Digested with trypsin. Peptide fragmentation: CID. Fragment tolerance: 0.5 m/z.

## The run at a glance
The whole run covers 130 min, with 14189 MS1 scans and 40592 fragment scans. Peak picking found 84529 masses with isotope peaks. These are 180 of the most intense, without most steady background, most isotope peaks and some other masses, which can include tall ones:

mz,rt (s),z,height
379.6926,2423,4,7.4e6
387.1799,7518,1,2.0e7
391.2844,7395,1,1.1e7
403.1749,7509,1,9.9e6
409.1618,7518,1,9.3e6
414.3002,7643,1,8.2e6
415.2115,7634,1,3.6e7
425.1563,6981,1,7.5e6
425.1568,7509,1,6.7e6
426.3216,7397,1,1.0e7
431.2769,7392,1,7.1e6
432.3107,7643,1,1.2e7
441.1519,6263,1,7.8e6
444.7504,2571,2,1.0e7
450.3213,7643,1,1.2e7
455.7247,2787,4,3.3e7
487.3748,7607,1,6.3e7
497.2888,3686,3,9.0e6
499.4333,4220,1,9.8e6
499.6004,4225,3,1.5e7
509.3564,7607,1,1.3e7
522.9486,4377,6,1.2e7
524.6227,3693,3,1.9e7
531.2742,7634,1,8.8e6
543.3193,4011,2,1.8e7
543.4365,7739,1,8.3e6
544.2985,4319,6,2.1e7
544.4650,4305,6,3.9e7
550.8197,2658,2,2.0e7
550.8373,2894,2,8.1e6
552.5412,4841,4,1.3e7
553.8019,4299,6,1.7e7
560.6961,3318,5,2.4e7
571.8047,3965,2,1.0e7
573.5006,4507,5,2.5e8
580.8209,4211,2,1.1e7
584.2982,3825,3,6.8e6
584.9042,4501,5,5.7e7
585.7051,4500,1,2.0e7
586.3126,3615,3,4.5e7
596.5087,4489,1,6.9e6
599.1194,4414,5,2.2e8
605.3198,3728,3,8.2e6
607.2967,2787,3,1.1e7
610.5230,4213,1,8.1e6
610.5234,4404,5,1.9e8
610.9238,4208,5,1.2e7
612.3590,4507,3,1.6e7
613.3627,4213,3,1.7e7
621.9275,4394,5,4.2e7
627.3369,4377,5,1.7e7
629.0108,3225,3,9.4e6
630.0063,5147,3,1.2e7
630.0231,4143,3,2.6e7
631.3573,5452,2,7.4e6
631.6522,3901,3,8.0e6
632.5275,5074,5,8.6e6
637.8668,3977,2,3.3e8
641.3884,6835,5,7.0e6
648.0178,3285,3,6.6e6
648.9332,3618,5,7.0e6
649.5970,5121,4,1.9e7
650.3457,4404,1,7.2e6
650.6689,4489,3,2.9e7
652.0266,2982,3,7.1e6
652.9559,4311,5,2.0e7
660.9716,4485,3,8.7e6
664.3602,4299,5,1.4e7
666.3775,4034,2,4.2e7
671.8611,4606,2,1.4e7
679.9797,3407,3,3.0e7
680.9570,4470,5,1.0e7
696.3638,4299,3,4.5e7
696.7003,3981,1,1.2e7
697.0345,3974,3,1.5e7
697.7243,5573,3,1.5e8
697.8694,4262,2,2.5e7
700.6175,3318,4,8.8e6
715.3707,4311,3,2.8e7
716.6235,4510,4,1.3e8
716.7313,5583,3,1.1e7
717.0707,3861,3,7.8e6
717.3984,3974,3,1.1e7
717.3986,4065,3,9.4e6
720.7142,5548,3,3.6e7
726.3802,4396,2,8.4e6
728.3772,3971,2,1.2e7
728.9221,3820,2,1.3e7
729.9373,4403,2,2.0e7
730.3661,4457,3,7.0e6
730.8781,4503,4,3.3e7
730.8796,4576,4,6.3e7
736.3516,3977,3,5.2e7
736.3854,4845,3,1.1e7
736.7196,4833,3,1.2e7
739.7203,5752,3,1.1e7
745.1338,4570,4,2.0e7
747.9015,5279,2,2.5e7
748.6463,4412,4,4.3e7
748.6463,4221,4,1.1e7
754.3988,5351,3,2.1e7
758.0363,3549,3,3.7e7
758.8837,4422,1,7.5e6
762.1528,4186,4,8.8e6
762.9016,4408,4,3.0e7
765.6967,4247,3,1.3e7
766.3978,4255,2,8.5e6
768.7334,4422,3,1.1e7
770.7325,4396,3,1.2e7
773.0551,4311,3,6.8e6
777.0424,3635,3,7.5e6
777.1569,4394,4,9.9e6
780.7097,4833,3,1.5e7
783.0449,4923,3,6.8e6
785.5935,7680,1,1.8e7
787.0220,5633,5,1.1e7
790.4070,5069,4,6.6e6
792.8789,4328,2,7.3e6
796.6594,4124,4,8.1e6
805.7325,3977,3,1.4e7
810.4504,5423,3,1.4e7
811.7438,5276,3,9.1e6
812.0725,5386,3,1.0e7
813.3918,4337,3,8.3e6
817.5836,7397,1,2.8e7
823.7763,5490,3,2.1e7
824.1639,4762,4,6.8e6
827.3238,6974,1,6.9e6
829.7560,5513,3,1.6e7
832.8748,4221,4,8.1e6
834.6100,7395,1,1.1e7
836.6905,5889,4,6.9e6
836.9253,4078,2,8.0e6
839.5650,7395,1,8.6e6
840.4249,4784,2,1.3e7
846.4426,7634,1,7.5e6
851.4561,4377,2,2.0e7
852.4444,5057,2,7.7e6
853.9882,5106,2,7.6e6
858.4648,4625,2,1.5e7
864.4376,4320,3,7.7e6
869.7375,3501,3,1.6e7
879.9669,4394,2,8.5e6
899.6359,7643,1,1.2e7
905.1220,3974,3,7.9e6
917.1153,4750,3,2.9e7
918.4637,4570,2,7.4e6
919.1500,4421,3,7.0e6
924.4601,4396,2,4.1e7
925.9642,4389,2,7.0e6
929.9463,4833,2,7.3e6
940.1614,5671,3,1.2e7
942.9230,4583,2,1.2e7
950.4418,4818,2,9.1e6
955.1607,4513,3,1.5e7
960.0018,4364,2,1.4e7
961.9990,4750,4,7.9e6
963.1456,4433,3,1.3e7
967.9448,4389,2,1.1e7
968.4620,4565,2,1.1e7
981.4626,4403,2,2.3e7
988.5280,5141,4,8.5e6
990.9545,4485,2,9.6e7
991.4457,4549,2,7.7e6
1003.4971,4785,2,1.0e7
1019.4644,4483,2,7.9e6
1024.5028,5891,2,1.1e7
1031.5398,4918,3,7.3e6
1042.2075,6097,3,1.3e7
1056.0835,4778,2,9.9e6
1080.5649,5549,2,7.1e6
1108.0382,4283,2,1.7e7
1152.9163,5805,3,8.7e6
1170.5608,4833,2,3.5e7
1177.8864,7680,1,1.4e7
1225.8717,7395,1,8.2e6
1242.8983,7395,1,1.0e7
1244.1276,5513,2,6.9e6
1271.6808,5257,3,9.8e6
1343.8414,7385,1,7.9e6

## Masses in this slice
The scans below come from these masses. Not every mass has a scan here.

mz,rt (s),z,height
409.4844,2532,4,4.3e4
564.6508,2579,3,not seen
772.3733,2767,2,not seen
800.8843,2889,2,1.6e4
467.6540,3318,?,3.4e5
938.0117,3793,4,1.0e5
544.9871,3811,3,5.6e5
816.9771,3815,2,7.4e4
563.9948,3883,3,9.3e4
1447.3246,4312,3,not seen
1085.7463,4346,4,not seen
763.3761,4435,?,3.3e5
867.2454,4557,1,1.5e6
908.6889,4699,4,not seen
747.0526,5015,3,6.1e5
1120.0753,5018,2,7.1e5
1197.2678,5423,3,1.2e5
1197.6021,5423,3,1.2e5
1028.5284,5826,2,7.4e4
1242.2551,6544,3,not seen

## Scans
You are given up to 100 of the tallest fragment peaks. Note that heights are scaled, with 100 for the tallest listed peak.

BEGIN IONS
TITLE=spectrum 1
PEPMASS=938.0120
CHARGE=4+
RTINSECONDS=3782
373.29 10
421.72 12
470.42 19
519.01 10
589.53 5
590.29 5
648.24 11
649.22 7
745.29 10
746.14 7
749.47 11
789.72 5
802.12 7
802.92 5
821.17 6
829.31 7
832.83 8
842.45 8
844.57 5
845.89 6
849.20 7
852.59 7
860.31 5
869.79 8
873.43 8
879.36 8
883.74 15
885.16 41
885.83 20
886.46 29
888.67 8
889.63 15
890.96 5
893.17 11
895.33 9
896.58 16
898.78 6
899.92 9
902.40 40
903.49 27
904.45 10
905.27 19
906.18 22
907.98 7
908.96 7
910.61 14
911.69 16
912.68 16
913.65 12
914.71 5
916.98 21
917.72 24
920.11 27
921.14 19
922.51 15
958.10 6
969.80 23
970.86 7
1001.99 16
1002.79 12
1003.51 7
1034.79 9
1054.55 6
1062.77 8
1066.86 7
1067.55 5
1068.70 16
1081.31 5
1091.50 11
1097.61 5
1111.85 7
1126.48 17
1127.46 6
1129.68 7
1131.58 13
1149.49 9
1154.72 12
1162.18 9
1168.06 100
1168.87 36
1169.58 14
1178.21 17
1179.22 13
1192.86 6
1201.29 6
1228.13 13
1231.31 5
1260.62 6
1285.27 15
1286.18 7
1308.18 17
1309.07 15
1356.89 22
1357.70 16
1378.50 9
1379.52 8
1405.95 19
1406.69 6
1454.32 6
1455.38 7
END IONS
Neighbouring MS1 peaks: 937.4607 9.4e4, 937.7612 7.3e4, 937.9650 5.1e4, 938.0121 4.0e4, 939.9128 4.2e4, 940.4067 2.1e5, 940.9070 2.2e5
Sequence: RLSPPPPPPPPPGPLPTFAPVINAEPQRPLEQESK with an M+1 precursor
Estimated confidence: 98%
Annotation: 373.29 b_7^2+, 421.72 b_8^2+, 470.42 b_9^2+, 519.01 b_10^2+, 648.24 b_6, 745.29 b_7 or y_20-18^3+, 749.47 b_15^2+, 842.45 b_8, 922.51 b_9-17 or b_18^2+, 969.80 y_27^3+, 1001.99 y_28^3+, 1097.61 y_9-17, 1126.48 y_20^2+, 1131.58 y_32^3+, 1169.58 b_23^2+, 1231.31 y_22^2+, 1308.18 y_24^2+, 1356.89 y_25^2+

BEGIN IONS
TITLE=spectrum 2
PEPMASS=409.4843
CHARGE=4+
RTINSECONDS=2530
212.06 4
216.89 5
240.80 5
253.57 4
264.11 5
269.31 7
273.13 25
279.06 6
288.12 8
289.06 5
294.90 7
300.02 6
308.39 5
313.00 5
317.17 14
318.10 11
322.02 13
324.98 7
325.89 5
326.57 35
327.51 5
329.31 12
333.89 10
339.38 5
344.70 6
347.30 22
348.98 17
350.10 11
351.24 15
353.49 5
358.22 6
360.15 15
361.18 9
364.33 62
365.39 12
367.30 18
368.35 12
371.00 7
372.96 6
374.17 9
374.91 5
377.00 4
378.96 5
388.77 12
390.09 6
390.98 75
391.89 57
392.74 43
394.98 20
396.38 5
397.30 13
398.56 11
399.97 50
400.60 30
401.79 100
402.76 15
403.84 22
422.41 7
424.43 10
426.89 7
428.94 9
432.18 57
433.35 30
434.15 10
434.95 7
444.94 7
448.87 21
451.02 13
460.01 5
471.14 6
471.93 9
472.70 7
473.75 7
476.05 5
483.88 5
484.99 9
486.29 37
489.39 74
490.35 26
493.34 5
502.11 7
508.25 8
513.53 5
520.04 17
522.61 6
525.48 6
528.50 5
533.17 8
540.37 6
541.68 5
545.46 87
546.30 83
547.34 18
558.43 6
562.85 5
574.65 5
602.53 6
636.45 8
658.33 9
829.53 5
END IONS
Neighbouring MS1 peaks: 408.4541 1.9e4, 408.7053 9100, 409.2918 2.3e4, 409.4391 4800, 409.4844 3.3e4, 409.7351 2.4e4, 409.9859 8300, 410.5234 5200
Sequence: AGRHC[Carbamidomethyl]AVPQLIATLK
Estimated confidence: 85%
Competing matches: another sequence or form 15%
Annotation: 326.57 b_9^3+, 364.33 b_10^3+, 432.18 y_4, 489.39 b_9^2+, 545.46 y_5, 658.33 y_6

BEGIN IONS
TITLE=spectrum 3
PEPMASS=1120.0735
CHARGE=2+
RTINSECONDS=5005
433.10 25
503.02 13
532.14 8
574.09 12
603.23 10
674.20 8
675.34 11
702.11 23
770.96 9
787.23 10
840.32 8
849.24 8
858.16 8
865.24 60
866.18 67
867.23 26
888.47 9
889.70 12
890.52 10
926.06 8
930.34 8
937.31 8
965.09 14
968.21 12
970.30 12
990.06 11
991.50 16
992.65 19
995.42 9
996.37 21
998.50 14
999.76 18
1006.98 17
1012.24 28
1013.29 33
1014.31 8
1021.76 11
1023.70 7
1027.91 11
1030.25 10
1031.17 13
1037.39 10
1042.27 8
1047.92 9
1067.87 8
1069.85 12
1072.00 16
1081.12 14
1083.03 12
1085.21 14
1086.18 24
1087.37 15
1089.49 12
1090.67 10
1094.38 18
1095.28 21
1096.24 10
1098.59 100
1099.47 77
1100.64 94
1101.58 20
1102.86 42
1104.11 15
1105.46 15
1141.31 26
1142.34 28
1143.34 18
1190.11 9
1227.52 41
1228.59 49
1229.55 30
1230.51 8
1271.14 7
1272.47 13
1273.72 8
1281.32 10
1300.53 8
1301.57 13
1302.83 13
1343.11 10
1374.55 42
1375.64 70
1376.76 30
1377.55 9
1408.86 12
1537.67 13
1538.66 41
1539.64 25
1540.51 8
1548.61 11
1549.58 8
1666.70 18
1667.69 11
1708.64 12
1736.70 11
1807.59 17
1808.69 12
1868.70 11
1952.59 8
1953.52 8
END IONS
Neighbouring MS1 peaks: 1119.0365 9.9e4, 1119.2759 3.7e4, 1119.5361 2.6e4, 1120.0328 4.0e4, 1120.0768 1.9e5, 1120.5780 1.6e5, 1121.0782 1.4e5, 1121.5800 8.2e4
Sequence: [Carbamidomethyl]-VSQMAQYFEPLTLAAVGAASK
Estimated confidence: 90%
Annotation: 433.10 y_5, 503.02 b_4, 532.14 y_6, 574.09 b_5, 603.23 y_7, 674.20 y_8, 702.11 b_6, 787.23 y_9, 865.24 b_7, 888.47 y_10, 998.50 y_19^2+, 1012.24 b_8, 1098.59 y_12, 1099.47 y_12 isotope, 1141.31 b_9, 1227.52 y_13, 1374.55 y_14, 1537.67 y_15, 1548.61 b_13-17, 1549.58 b_13-17 isotope, 1736.70 y_17

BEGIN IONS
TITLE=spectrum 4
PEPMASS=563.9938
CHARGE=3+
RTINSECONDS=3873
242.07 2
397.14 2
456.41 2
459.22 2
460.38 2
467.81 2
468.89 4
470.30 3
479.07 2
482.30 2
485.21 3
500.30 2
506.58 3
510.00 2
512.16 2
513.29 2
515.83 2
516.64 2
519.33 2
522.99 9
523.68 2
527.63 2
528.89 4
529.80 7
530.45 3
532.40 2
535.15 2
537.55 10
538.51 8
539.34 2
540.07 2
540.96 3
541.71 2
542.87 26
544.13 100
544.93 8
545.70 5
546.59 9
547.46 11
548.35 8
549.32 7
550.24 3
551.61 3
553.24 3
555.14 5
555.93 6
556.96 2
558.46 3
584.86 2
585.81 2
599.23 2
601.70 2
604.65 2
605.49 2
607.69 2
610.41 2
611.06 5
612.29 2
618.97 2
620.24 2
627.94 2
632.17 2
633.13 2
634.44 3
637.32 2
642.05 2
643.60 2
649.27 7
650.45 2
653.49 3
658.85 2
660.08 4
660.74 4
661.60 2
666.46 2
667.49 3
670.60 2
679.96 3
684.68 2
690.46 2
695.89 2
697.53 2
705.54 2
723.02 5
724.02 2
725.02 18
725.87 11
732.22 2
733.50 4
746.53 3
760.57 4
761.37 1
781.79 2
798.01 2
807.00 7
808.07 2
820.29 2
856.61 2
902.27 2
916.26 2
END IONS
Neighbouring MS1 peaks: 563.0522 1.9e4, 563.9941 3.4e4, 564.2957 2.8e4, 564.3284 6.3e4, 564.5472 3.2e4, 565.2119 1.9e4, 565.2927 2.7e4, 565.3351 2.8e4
Sequence: [Carbamidomethyl]-LAEVGRVYLFLQPK
Estimated confidence: 30%
Competing matches: another sequence or form 70%
Annotation: 470.30 b_4, 485.21 y_4, 725.02 y_12^2+

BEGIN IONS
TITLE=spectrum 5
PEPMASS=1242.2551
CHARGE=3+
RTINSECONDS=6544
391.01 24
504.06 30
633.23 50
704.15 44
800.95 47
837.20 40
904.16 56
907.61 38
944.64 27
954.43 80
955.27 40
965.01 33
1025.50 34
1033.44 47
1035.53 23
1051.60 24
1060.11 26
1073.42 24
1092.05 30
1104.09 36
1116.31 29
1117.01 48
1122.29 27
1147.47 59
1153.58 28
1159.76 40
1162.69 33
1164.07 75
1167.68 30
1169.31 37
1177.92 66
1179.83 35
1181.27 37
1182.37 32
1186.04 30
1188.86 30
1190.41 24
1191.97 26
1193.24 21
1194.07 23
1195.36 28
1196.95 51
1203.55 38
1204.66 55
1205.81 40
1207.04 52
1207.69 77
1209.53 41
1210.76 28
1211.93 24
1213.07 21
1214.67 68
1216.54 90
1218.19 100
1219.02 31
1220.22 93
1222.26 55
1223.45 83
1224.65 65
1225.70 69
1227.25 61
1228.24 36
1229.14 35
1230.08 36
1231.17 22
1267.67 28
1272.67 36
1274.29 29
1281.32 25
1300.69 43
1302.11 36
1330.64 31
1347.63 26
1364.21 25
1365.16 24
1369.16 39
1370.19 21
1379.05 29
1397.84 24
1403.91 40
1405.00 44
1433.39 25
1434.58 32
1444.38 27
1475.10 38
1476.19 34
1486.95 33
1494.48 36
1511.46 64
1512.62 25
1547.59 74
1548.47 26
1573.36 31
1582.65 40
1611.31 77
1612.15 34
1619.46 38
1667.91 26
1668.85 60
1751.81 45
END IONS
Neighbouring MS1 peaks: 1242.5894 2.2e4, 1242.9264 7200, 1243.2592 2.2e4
Sequence: ISAPPEELPEEQLGEEDLAALESLMEEAAELDEK
Estimated confidence: 90%
Annotation: 391.01 y_3, 504.06 y_4, 633.23 y_5, 704.15 y_6, 837.20 b_8, 904.16 y_8, 1033.44 y_9, 1060.11 b_20^2+, 1116.31 b_21^2+, 1181.27 b_22^2+, 1194.07 y_22-18^2+, 1203.55 y_22^2+, 1281.32 b_24^2+, 1433.39 b_13, 1444.38 y_26^2+, 1511.46 b_28^2+, 1611.31 b_30^2+, 1619.46 b_15, 1667.91 b_31^2+

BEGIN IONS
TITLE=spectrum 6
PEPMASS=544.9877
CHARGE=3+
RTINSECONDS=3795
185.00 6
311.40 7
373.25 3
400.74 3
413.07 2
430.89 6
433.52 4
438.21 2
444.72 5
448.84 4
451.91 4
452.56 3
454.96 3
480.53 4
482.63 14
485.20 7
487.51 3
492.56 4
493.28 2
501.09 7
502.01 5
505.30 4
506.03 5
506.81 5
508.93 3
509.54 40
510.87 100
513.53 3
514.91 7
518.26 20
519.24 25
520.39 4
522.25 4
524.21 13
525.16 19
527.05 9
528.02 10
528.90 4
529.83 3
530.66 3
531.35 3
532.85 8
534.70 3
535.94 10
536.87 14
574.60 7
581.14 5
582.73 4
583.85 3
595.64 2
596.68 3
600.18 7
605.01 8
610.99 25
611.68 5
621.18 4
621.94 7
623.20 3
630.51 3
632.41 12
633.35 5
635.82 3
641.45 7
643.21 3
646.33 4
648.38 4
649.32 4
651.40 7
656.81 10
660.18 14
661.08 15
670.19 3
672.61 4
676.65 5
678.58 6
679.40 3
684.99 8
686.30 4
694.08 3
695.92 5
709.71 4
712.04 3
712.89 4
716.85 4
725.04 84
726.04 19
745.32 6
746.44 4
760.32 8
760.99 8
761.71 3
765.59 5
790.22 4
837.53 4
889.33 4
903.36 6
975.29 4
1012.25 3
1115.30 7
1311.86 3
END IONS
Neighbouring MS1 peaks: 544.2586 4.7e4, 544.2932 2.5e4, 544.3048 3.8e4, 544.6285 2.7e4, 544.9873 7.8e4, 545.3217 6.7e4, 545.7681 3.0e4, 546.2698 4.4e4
Sequence: LAEVGRVYLFLQPK
Estimated confidence: 99%
Annotation: 185.00 b_2, 485.20 y_4, 610.99 y_10^2+, 632.41 y_5, 633.35 y_5 isotope, 660.18 y_11^2+, 725.04 y_12^2+, 745.32 y_6

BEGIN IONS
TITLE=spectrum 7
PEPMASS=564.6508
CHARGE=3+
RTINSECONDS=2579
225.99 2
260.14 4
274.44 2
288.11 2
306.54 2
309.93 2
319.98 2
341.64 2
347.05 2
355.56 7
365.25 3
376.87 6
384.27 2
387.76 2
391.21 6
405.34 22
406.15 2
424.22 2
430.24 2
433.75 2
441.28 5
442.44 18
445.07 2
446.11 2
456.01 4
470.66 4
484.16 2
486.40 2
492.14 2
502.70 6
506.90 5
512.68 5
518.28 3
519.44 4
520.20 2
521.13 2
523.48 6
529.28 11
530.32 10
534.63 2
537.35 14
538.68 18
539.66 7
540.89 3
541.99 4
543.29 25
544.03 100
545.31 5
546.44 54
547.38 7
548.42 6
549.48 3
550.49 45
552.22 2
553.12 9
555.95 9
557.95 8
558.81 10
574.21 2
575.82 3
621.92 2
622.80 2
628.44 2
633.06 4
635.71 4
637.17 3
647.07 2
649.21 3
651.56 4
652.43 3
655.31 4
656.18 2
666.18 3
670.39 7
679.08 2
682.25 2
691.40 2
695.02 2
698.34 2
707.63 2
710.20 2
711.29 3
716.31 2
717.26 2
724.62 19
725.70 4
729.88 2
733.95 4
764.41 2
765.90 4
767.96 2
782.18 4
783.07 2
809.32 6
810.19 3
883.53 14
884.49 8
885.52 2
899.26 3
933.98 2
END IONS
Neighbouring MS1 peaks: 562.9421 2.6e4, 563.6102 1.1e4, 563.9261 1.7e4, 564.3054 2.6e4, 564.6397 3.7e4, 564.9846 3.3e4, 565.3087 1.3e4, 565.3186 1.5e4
Sequence: [Carbamidomethyl]-AGRHC[Carbamidomethyl]AVPQLIATLK
Estimated confidence: 20%
Competing matches: AGRH[Carbamidomethyl]C[Carbamidomethyl]AVPQLIATLK 20%; another sequence or form 60%
The peaks do not settle the modification site.
Annotation (top candidate): 260.14 y_2, 405.34 b_7^2+, 442.44 y_8^2+, 545.31 y_5, 558.81 prec-18^3+, 809.32 b_7, 810.19 b_7 isotope, 883.53 y_8, 884.49 y_8 isotope

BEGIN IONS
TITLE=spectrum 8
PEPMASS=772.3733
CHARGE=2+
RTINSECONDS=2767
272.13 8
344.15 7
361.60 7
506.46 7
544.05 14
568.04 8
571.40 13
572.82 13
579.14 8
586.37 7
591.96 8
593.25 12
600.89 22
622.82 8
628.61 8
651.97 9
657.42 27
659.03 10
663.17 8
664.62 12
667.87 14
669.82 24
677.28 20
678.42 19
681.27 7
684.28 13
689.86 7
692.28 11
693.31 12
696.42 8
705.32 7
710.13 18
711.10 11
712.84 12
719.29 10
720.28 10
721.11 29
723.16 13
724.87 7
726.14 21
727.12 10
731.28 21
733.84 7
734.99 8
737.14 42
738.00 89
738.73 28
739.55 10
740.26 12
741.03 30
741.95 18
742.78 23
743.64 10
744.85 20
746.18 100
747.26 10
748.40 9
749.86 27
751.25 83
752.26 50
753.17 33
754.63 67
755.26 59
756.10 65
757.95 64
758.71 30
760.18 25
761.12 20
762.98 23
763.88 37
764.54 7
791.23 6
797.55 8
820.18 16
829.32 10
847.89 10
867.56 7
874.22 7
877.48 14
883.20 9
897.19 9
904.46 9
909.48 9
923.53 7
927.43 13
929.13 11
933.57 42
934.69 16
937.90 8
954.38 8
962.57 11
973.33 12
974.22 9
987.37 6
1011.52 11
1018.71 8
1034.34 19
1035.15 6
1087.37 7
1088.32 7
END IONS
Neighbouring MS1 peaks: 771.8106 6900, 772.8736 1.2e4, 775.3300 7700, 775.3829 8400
Sequence: DDILNGSHPVSFDK
Estimated confidence: 90%
Annotation: 344.15 b_3, 571.40 b_5, 600.89 y_11^2+, 657.42 y_12^2+, 692.28 y_6, 829.32 y_7, 973.33 y_9, 974.22 y_9 isotope, 1087.37 y_10

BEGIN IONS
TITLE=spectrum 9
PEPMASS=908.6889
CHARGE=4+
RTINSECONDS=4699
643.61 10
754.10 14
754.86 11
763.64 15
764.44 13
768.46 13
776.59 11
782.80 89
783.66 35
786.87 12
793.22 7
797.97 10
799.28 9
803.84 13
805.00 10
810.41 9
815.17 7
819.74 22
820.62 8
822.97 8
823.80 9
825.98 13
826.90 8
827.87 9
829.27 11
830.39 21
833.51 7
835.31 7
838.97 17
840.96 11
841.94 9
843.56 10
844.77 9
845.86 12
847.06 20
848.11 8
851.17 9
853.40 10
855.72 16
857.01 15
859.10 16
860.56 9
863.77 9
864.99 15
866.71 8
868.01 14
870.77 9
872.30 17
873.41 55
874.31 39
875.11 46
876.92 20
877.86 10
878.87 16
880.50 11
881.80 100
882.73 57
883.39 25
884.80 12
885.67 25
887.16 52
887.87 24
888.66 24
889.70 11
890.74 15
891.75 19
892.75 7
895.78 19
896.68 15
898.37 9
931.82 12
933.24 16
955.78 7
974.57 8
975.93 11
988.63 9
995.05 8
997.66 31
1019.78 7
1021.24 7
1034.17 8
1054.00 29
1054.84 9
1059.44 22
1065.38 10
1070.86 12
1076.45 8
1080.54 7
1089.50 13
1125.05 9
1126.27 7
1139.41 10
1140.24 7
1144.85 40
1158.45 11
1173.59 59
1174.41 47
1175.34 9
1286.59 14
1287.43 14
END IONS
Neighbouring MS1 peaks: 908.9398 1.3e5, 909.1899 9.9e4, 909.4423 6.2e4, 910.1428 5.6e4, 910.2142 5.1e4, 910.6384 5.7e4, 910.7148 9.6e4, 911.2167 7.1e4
Sequence: TVC[Carbamidomethyl]IYGHLDVQPAALEDGWDSEPFTLVEREGK
Estimated confidence: 99%
Annotation: 782.80 y_21^3+, 830.39 y_7, 997.66 y_17^2+, 1059.44 b_9, 1080.54 y_19-18^2+, 1089.50 y_19^2+, 1125.05 y_20^2+, 1144.85 y_30^3+, 1173.59 y_21^2+, 1286.59 b_11

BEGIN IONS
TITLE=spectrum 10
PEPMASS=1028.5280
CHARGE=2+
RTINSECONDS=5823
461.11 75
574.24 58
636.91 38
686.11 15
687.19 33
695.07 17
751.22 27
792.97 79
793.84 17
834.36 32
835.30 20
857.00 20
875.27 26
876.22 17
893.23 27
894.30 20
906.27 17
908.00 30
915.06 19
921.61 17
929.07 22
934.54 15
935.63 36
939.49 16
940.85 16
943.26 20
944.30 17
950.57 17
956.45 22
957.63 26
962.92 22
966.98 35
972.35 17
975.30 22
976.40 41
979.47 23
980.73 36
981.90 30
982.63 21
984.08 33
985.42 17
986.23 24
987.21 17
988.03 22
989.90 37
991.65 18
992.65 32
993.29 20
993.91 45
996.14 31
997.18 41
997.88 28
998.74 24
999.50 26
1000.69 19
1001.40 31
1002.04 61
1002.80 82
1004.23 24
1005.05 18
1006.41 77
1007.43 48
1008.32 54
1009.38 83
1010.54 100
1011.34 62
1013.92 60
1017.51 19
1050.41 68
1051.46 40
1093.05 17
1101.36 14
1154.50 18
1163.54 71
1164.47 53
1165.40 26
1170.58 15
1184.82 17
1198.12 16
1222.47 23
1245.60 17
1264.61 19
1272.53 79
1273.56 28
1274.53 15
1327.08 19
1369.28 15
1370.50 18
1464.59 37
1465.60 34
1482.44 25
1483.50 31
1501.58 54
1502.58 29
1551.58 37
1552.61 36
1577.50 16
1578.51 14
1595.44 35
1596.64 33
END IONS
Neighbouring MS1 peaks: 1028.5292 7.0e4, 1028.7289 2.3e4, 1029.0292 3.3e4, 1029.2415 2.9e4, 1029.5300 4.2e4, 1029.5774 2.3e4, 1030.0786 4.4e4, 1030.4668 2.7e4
Sequence: EDFLSSDVLDTFILSVQK
Estimated confidence: 99%
Annotation: 461.11 y_4, 574.24 y_5, 687.19 y_6, 834.36 y_7, 835.30 y_7 isotope, 875.27 b_8-18, 876.22 b_8-18 isotope, 893.23 b_8, 894.30 b_8 isotope, 1006.41 b_9, 1007.43 b_9 isotope, 1050.41 y_9, 1051.46 y_9 isotope, 1163.54 y_10, 1164.47 y_10 isotope, 1222.47 b_11, 1245.60 y_11-17, 1464.59 y_13, 1465.60 y_13 isotope, 1482.44 b_13, 1551.58 y_14, 1552.61 y_14 isotope

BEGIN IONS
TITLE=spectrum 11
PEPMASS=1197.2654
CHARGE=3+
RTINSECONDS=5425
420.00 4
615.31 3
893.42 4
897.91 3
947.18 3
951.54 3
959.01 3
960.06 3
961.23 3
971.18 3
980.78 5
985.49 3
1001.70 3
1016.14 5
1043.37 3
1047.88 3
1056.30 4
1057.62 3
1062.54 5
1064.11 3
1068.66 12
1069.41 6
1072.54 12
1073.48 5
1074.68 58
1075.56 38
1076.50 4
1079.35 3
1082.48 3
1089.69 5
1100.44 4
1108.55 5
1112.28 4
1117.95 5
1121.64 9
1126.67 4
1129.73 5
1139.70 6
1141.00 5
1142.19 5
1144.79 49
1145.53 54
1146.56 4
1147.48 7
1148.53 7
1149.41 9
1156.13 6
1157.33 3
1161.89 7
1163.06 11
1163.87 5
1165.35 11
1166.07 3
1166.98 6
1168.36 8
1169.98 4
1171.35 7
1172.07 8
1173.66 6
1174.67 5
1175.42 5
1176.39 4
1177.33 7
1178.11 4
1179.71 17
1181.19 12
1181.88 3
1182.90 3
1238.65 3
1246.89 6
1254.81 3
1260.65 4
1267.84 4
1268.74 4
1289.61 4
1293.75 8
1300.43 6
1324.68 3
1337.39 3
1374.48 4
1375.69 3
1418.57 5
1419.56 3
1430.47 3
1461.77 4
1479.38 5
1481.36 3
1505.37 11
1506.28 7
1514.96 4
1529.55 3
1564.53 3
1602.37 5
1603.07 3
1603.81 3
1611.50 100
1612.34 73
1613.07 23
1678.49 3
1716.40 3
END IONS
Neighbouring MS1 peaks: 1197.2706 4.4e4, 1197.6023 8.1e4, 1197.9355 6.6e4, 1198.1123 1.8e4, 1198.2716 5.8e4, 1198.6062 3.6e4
Sequence: GTPIPDSSSTLASGEFTGVKELDDISQEIAQLQR
Estimated confidence: 90%
Annotation: 615.31 y_5, 985.49 y_8, 1068.66 y_30-18^3+, 1072.54 y_9, 1073.48 y_9 isotope, 1074.68 y_30^3+, 1144.79 y_32^3+, 1145.53 b_23^2+, 1179.71 y_21-18^2+, 1267.84 y_23^2+, 1461.77 y_27^2+, 1505.37 y_28^2+, 1611.50 y_30^2+, 1716.40 y_32^2+

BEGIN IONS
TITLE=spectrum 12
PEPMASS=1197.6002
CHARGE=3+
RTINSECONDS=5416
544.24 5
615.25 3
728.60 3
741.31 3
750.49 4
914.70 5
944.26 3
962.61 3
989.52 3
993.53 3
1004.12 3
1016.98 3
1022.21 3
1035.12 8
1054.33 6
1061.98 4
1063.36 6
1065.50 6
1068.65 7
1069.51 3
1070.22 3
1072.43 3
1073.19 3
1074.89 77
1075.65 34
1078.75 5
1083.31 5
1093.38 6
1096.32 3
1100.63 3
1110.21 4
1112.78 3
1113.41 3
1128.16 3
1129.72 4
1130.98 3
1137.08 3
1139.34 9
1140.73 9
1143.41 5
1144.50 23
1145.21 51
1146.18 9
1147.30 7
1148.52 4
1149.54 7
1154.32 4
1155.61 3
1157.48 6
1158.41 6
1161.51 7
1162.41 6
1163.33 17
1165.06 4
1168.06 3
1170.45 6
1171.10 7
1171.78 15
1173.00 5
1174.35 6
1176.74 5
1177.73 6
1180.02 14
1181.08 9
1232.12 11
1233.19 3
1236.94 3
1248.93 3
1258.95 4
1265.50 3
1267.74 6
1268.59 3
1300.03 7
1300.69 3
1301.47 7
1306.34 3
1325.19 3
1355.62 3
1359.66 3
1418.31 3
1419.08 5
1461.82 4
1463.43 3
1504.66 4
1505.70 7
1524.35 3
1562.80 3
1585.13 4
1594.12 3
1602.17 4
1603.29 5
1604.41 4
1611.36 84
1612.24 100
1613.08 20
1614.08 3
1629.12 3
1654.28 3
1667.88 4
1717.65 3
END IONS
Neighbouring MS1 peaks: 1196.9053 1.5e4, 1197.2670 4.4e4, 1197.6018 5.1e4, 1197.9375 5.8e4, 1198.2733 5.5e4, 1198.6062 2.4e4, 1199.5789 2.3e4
Sequence: GTPIPDSSSTLASGEFTGVKELDDISQEIAQLQR with an M+1 precursor
Estimated confidence: 60%
Competing matches: another sequence or form 40%
Annotation: 544.24 y_4, 615.25 y_5, 1072.43 y_9, 1074.89 y_30^3+, 1144.50 y_32^3+, 1180.02 y_21-18^2+ or y_21-17^2+, 1232.12 y_22^2+, 1267.74 y_23^2+, 1300.69 y_11, 1418.31 y_26^2+, 1461.82 y_27^2+, 1562.80 y_29^2+, 1611.36 y_30^2+, 1667.88 y_31^2+

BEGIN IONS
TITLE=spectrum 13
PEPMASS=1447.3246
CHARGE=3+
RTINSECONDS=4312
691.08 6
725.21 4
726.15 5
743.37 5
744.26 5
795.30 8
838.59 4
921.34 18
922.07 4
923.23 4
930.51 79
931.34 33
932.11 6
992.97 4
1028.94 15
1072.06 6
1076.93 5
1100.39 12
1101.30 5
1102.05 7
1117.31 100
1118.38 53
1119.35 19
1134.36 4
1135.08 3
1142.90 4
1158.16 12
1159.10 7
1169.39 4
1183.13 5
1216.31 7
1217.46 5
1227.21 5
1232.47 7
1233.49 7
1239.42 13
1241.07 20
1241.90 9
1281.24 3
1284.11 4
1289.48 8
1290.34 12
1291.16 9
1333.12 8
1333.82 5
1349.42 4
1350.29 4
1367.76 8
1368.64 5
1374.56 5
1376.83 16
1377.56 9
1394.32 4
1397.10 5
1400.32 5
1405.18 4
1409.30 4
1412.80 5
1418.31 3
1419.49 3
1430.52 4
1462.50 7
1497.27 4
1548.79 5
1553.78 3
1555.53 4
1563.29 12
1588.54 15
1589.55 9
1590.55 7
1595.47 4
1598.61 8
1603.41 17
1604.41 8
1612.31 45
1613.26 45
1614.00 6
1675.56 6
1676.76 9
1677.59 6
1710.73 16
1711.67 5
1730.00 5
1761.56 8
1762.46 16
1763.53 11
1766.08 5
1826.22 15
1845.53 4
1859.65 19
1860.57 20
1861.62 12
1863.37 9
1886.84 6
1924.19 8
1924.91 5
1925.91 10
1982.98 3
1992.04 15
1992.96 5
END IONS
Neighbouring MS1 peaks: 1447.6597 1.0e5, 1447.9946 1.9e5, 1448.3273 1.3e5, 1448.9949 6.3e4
Sequence: unassigned

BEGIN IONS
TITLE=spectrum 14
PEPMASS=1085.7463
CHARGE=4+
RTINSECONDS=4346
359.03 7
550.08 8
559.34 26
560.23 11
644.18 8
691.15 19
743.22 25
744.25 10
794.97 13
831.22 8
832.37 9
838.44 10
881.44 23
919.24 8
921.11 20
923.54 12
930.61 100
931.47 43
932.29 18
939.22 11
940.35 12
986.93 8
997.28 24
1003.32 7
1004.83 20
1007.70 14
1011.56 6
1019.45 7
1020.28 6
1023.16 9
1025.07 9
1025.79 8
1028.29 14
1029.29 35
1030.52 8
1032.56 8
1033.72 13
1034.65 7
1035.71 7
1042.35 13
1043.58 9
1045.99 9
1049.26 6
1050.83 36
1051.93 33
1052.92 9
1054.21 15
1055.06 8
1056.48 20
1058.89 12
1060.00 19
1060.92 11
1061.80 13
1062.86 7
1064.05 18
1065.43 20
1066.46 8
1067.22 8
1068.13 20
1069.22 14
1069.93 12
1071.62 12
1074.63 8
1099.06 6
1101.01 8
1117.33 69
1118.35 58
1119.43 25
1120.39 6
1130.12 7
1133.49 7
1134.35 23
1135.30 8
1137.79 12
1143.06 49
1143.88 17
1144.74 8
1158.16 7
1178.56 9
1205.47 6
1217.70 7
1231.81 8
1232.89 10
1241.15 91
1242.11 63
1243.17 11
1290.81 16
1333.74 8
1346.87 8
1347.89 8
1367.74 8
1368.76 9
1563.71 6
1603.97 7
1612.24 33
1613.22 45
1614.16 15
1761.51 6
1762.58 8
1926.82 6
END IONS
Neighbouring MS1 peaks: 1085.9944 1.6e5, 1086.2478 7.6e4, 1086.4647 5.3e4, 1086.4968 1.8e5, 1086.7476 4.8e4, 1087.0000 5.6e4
Sequence: [Carbamidomethyl]-VEYTPYEEGVHSVDVTYDGSPVPSSPFQVPVTEGC[Carbamidomethyl]DPSR
Estimated confidence: 45%
Competing matches: VE[Carbamidomethyl]YTPYEEGVHSVDVTYDGSPVPSSPFQVPVTEGC[Carbamidomethyl]DPSR 5%; another sequence or form 50%
The peaks do not settle the modification site.
Annotation (top candidate): 359.03 y_3, 550.08 b_4, 559.34 y_10^2+, 691.15 y_6, 794.97 y_14^2+, 838.44 y_15^2+, 881.44 b_15^2+, 921.11 y_8, 930.61 y_17^2+, 939.22 b_7, 1003.32 y_9-17, 1019.45 y_19-18^2+, 1028.29 y_19^2+, 1068.13 b_8, 1069.22 b_8 isotope, 1117.33 y_10, 1118.35 y_10 isotope, 1143.06 b_20^2+, 1158.16 y_22^2+, 1241.15 b_22^2+, 1612.24 b_29^2+, 1761.51 b_15, 1762.58 y_16

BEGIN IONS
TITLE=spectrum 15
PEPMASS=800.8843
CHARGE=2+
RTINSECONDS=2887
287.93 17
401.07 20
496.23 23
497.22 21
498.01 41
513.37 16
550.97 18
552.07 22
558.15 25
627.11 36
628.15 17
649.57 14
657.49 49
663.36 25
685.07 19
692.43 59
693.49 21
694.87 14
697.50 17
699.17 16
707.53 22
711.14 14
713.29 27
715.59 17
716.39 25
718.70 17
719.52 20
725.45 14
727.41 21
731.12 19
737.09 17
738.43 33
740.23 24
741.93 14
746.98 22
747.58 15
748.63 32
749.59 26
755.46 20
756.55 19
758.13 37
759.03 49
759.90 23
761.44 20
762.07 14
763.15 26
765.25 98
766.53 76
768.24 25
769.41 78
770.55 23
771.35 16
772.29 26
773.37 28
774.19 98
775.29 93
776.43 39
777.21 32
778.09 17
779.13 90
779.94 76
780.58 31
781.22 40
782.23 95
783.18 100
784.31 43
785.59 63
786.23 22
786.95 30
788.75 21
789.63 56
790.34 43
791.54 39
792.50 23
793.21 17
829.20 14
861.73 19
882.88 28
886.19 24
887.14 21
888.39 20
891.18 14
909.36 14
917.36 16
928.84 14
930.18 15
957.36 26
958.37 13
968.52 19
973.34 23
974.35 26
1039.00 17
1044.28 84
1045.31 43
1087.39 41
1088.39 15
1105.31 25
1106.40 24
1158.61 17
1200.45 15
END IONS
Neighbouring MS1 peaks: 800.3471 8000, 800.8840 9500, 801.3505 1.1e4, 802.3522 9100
Sequence: [Carbamidomethyl]-DDILNGSHPVSFDK
Estimated confidence: 25%
Competing matches: DD[Carbamidomethyl]ILNGSHPVSFDK 10%; D[Carbamidomethyl]DILNGSHPVSFDK 5%; another sequence or form 60%
The peaks do not settle the modification site.
Annotation (top candidate): 287.93 b_2, 401.07 b_3, 496.23 y_4 or b_4-18, 657.49 y_12^2+, 692.43 y_6, 693.49 y_6 isotope, 772.29 b_7, 909.36 b_8, 973.34 y_9, 1087.39 y_10, 1088.39 y_10 isotope, 1200.45 y_11

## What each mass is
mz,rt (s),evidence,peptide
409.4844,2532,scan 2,AGRHC[Carbamidomethyl]AVPQLIATLK
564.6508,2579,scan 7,[Carbamidomethyl]-AGRHC[Carbamidomethyl]AVPQLIATLK (only a guess)
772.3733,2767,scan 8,DDILNGSHPVSFDK
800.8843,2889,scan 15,[Carbamidomethyl]-DDILNGSHPVSFDK (only a guess)
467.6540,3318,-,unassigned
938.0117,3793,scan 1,RLSPPPPPPPPPGPLPTFAPVINAEPQRPLEQESK with an M+1 precursor
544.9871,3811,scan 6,LAEVGRVYLFLQPK
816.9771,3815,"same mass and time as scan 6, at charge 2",LAEVGRVYLFLQPK
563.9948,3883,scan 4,[Carbamidomethyl]-LAEVGRVYLFLQPK (only a guess)
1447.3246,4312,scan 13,unassigned
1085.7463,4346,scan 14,[Carbamidomethyl]-VEYTPYEEGVHSVDVTYDGSPVPSSPFQVPVTEGC[Carbamidomethyl]DPSR (only a guess)
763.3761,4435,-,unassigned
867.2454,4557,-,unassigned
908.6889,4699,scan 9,TVC[Carbamidomethyl]IYGHLDVQPAALEDGWDSEPFTLVEREGK
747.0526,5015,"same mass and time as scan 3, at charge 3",[Carbamidomethyl]-VSQMAQYFEPLTLAAVGAASK
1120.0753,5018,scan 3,[Carbamidomethyl]-VSQMAQYFEPLTLAAVGAASK
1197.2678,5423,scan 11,GTPIPDSSSTLASGEFTGVKELDDISQEIAQLQR
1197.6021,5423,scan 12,GTPIPDSSSTLASGEFTGVKELDDISQEIAQLQR with an M+1 precursor (uncertain)
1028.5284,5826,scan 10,EDFLSSDVLDTFILSVQK
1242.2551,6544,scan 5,ISAPPEELPEEQLGEEDLAALESLMEEAAELDEK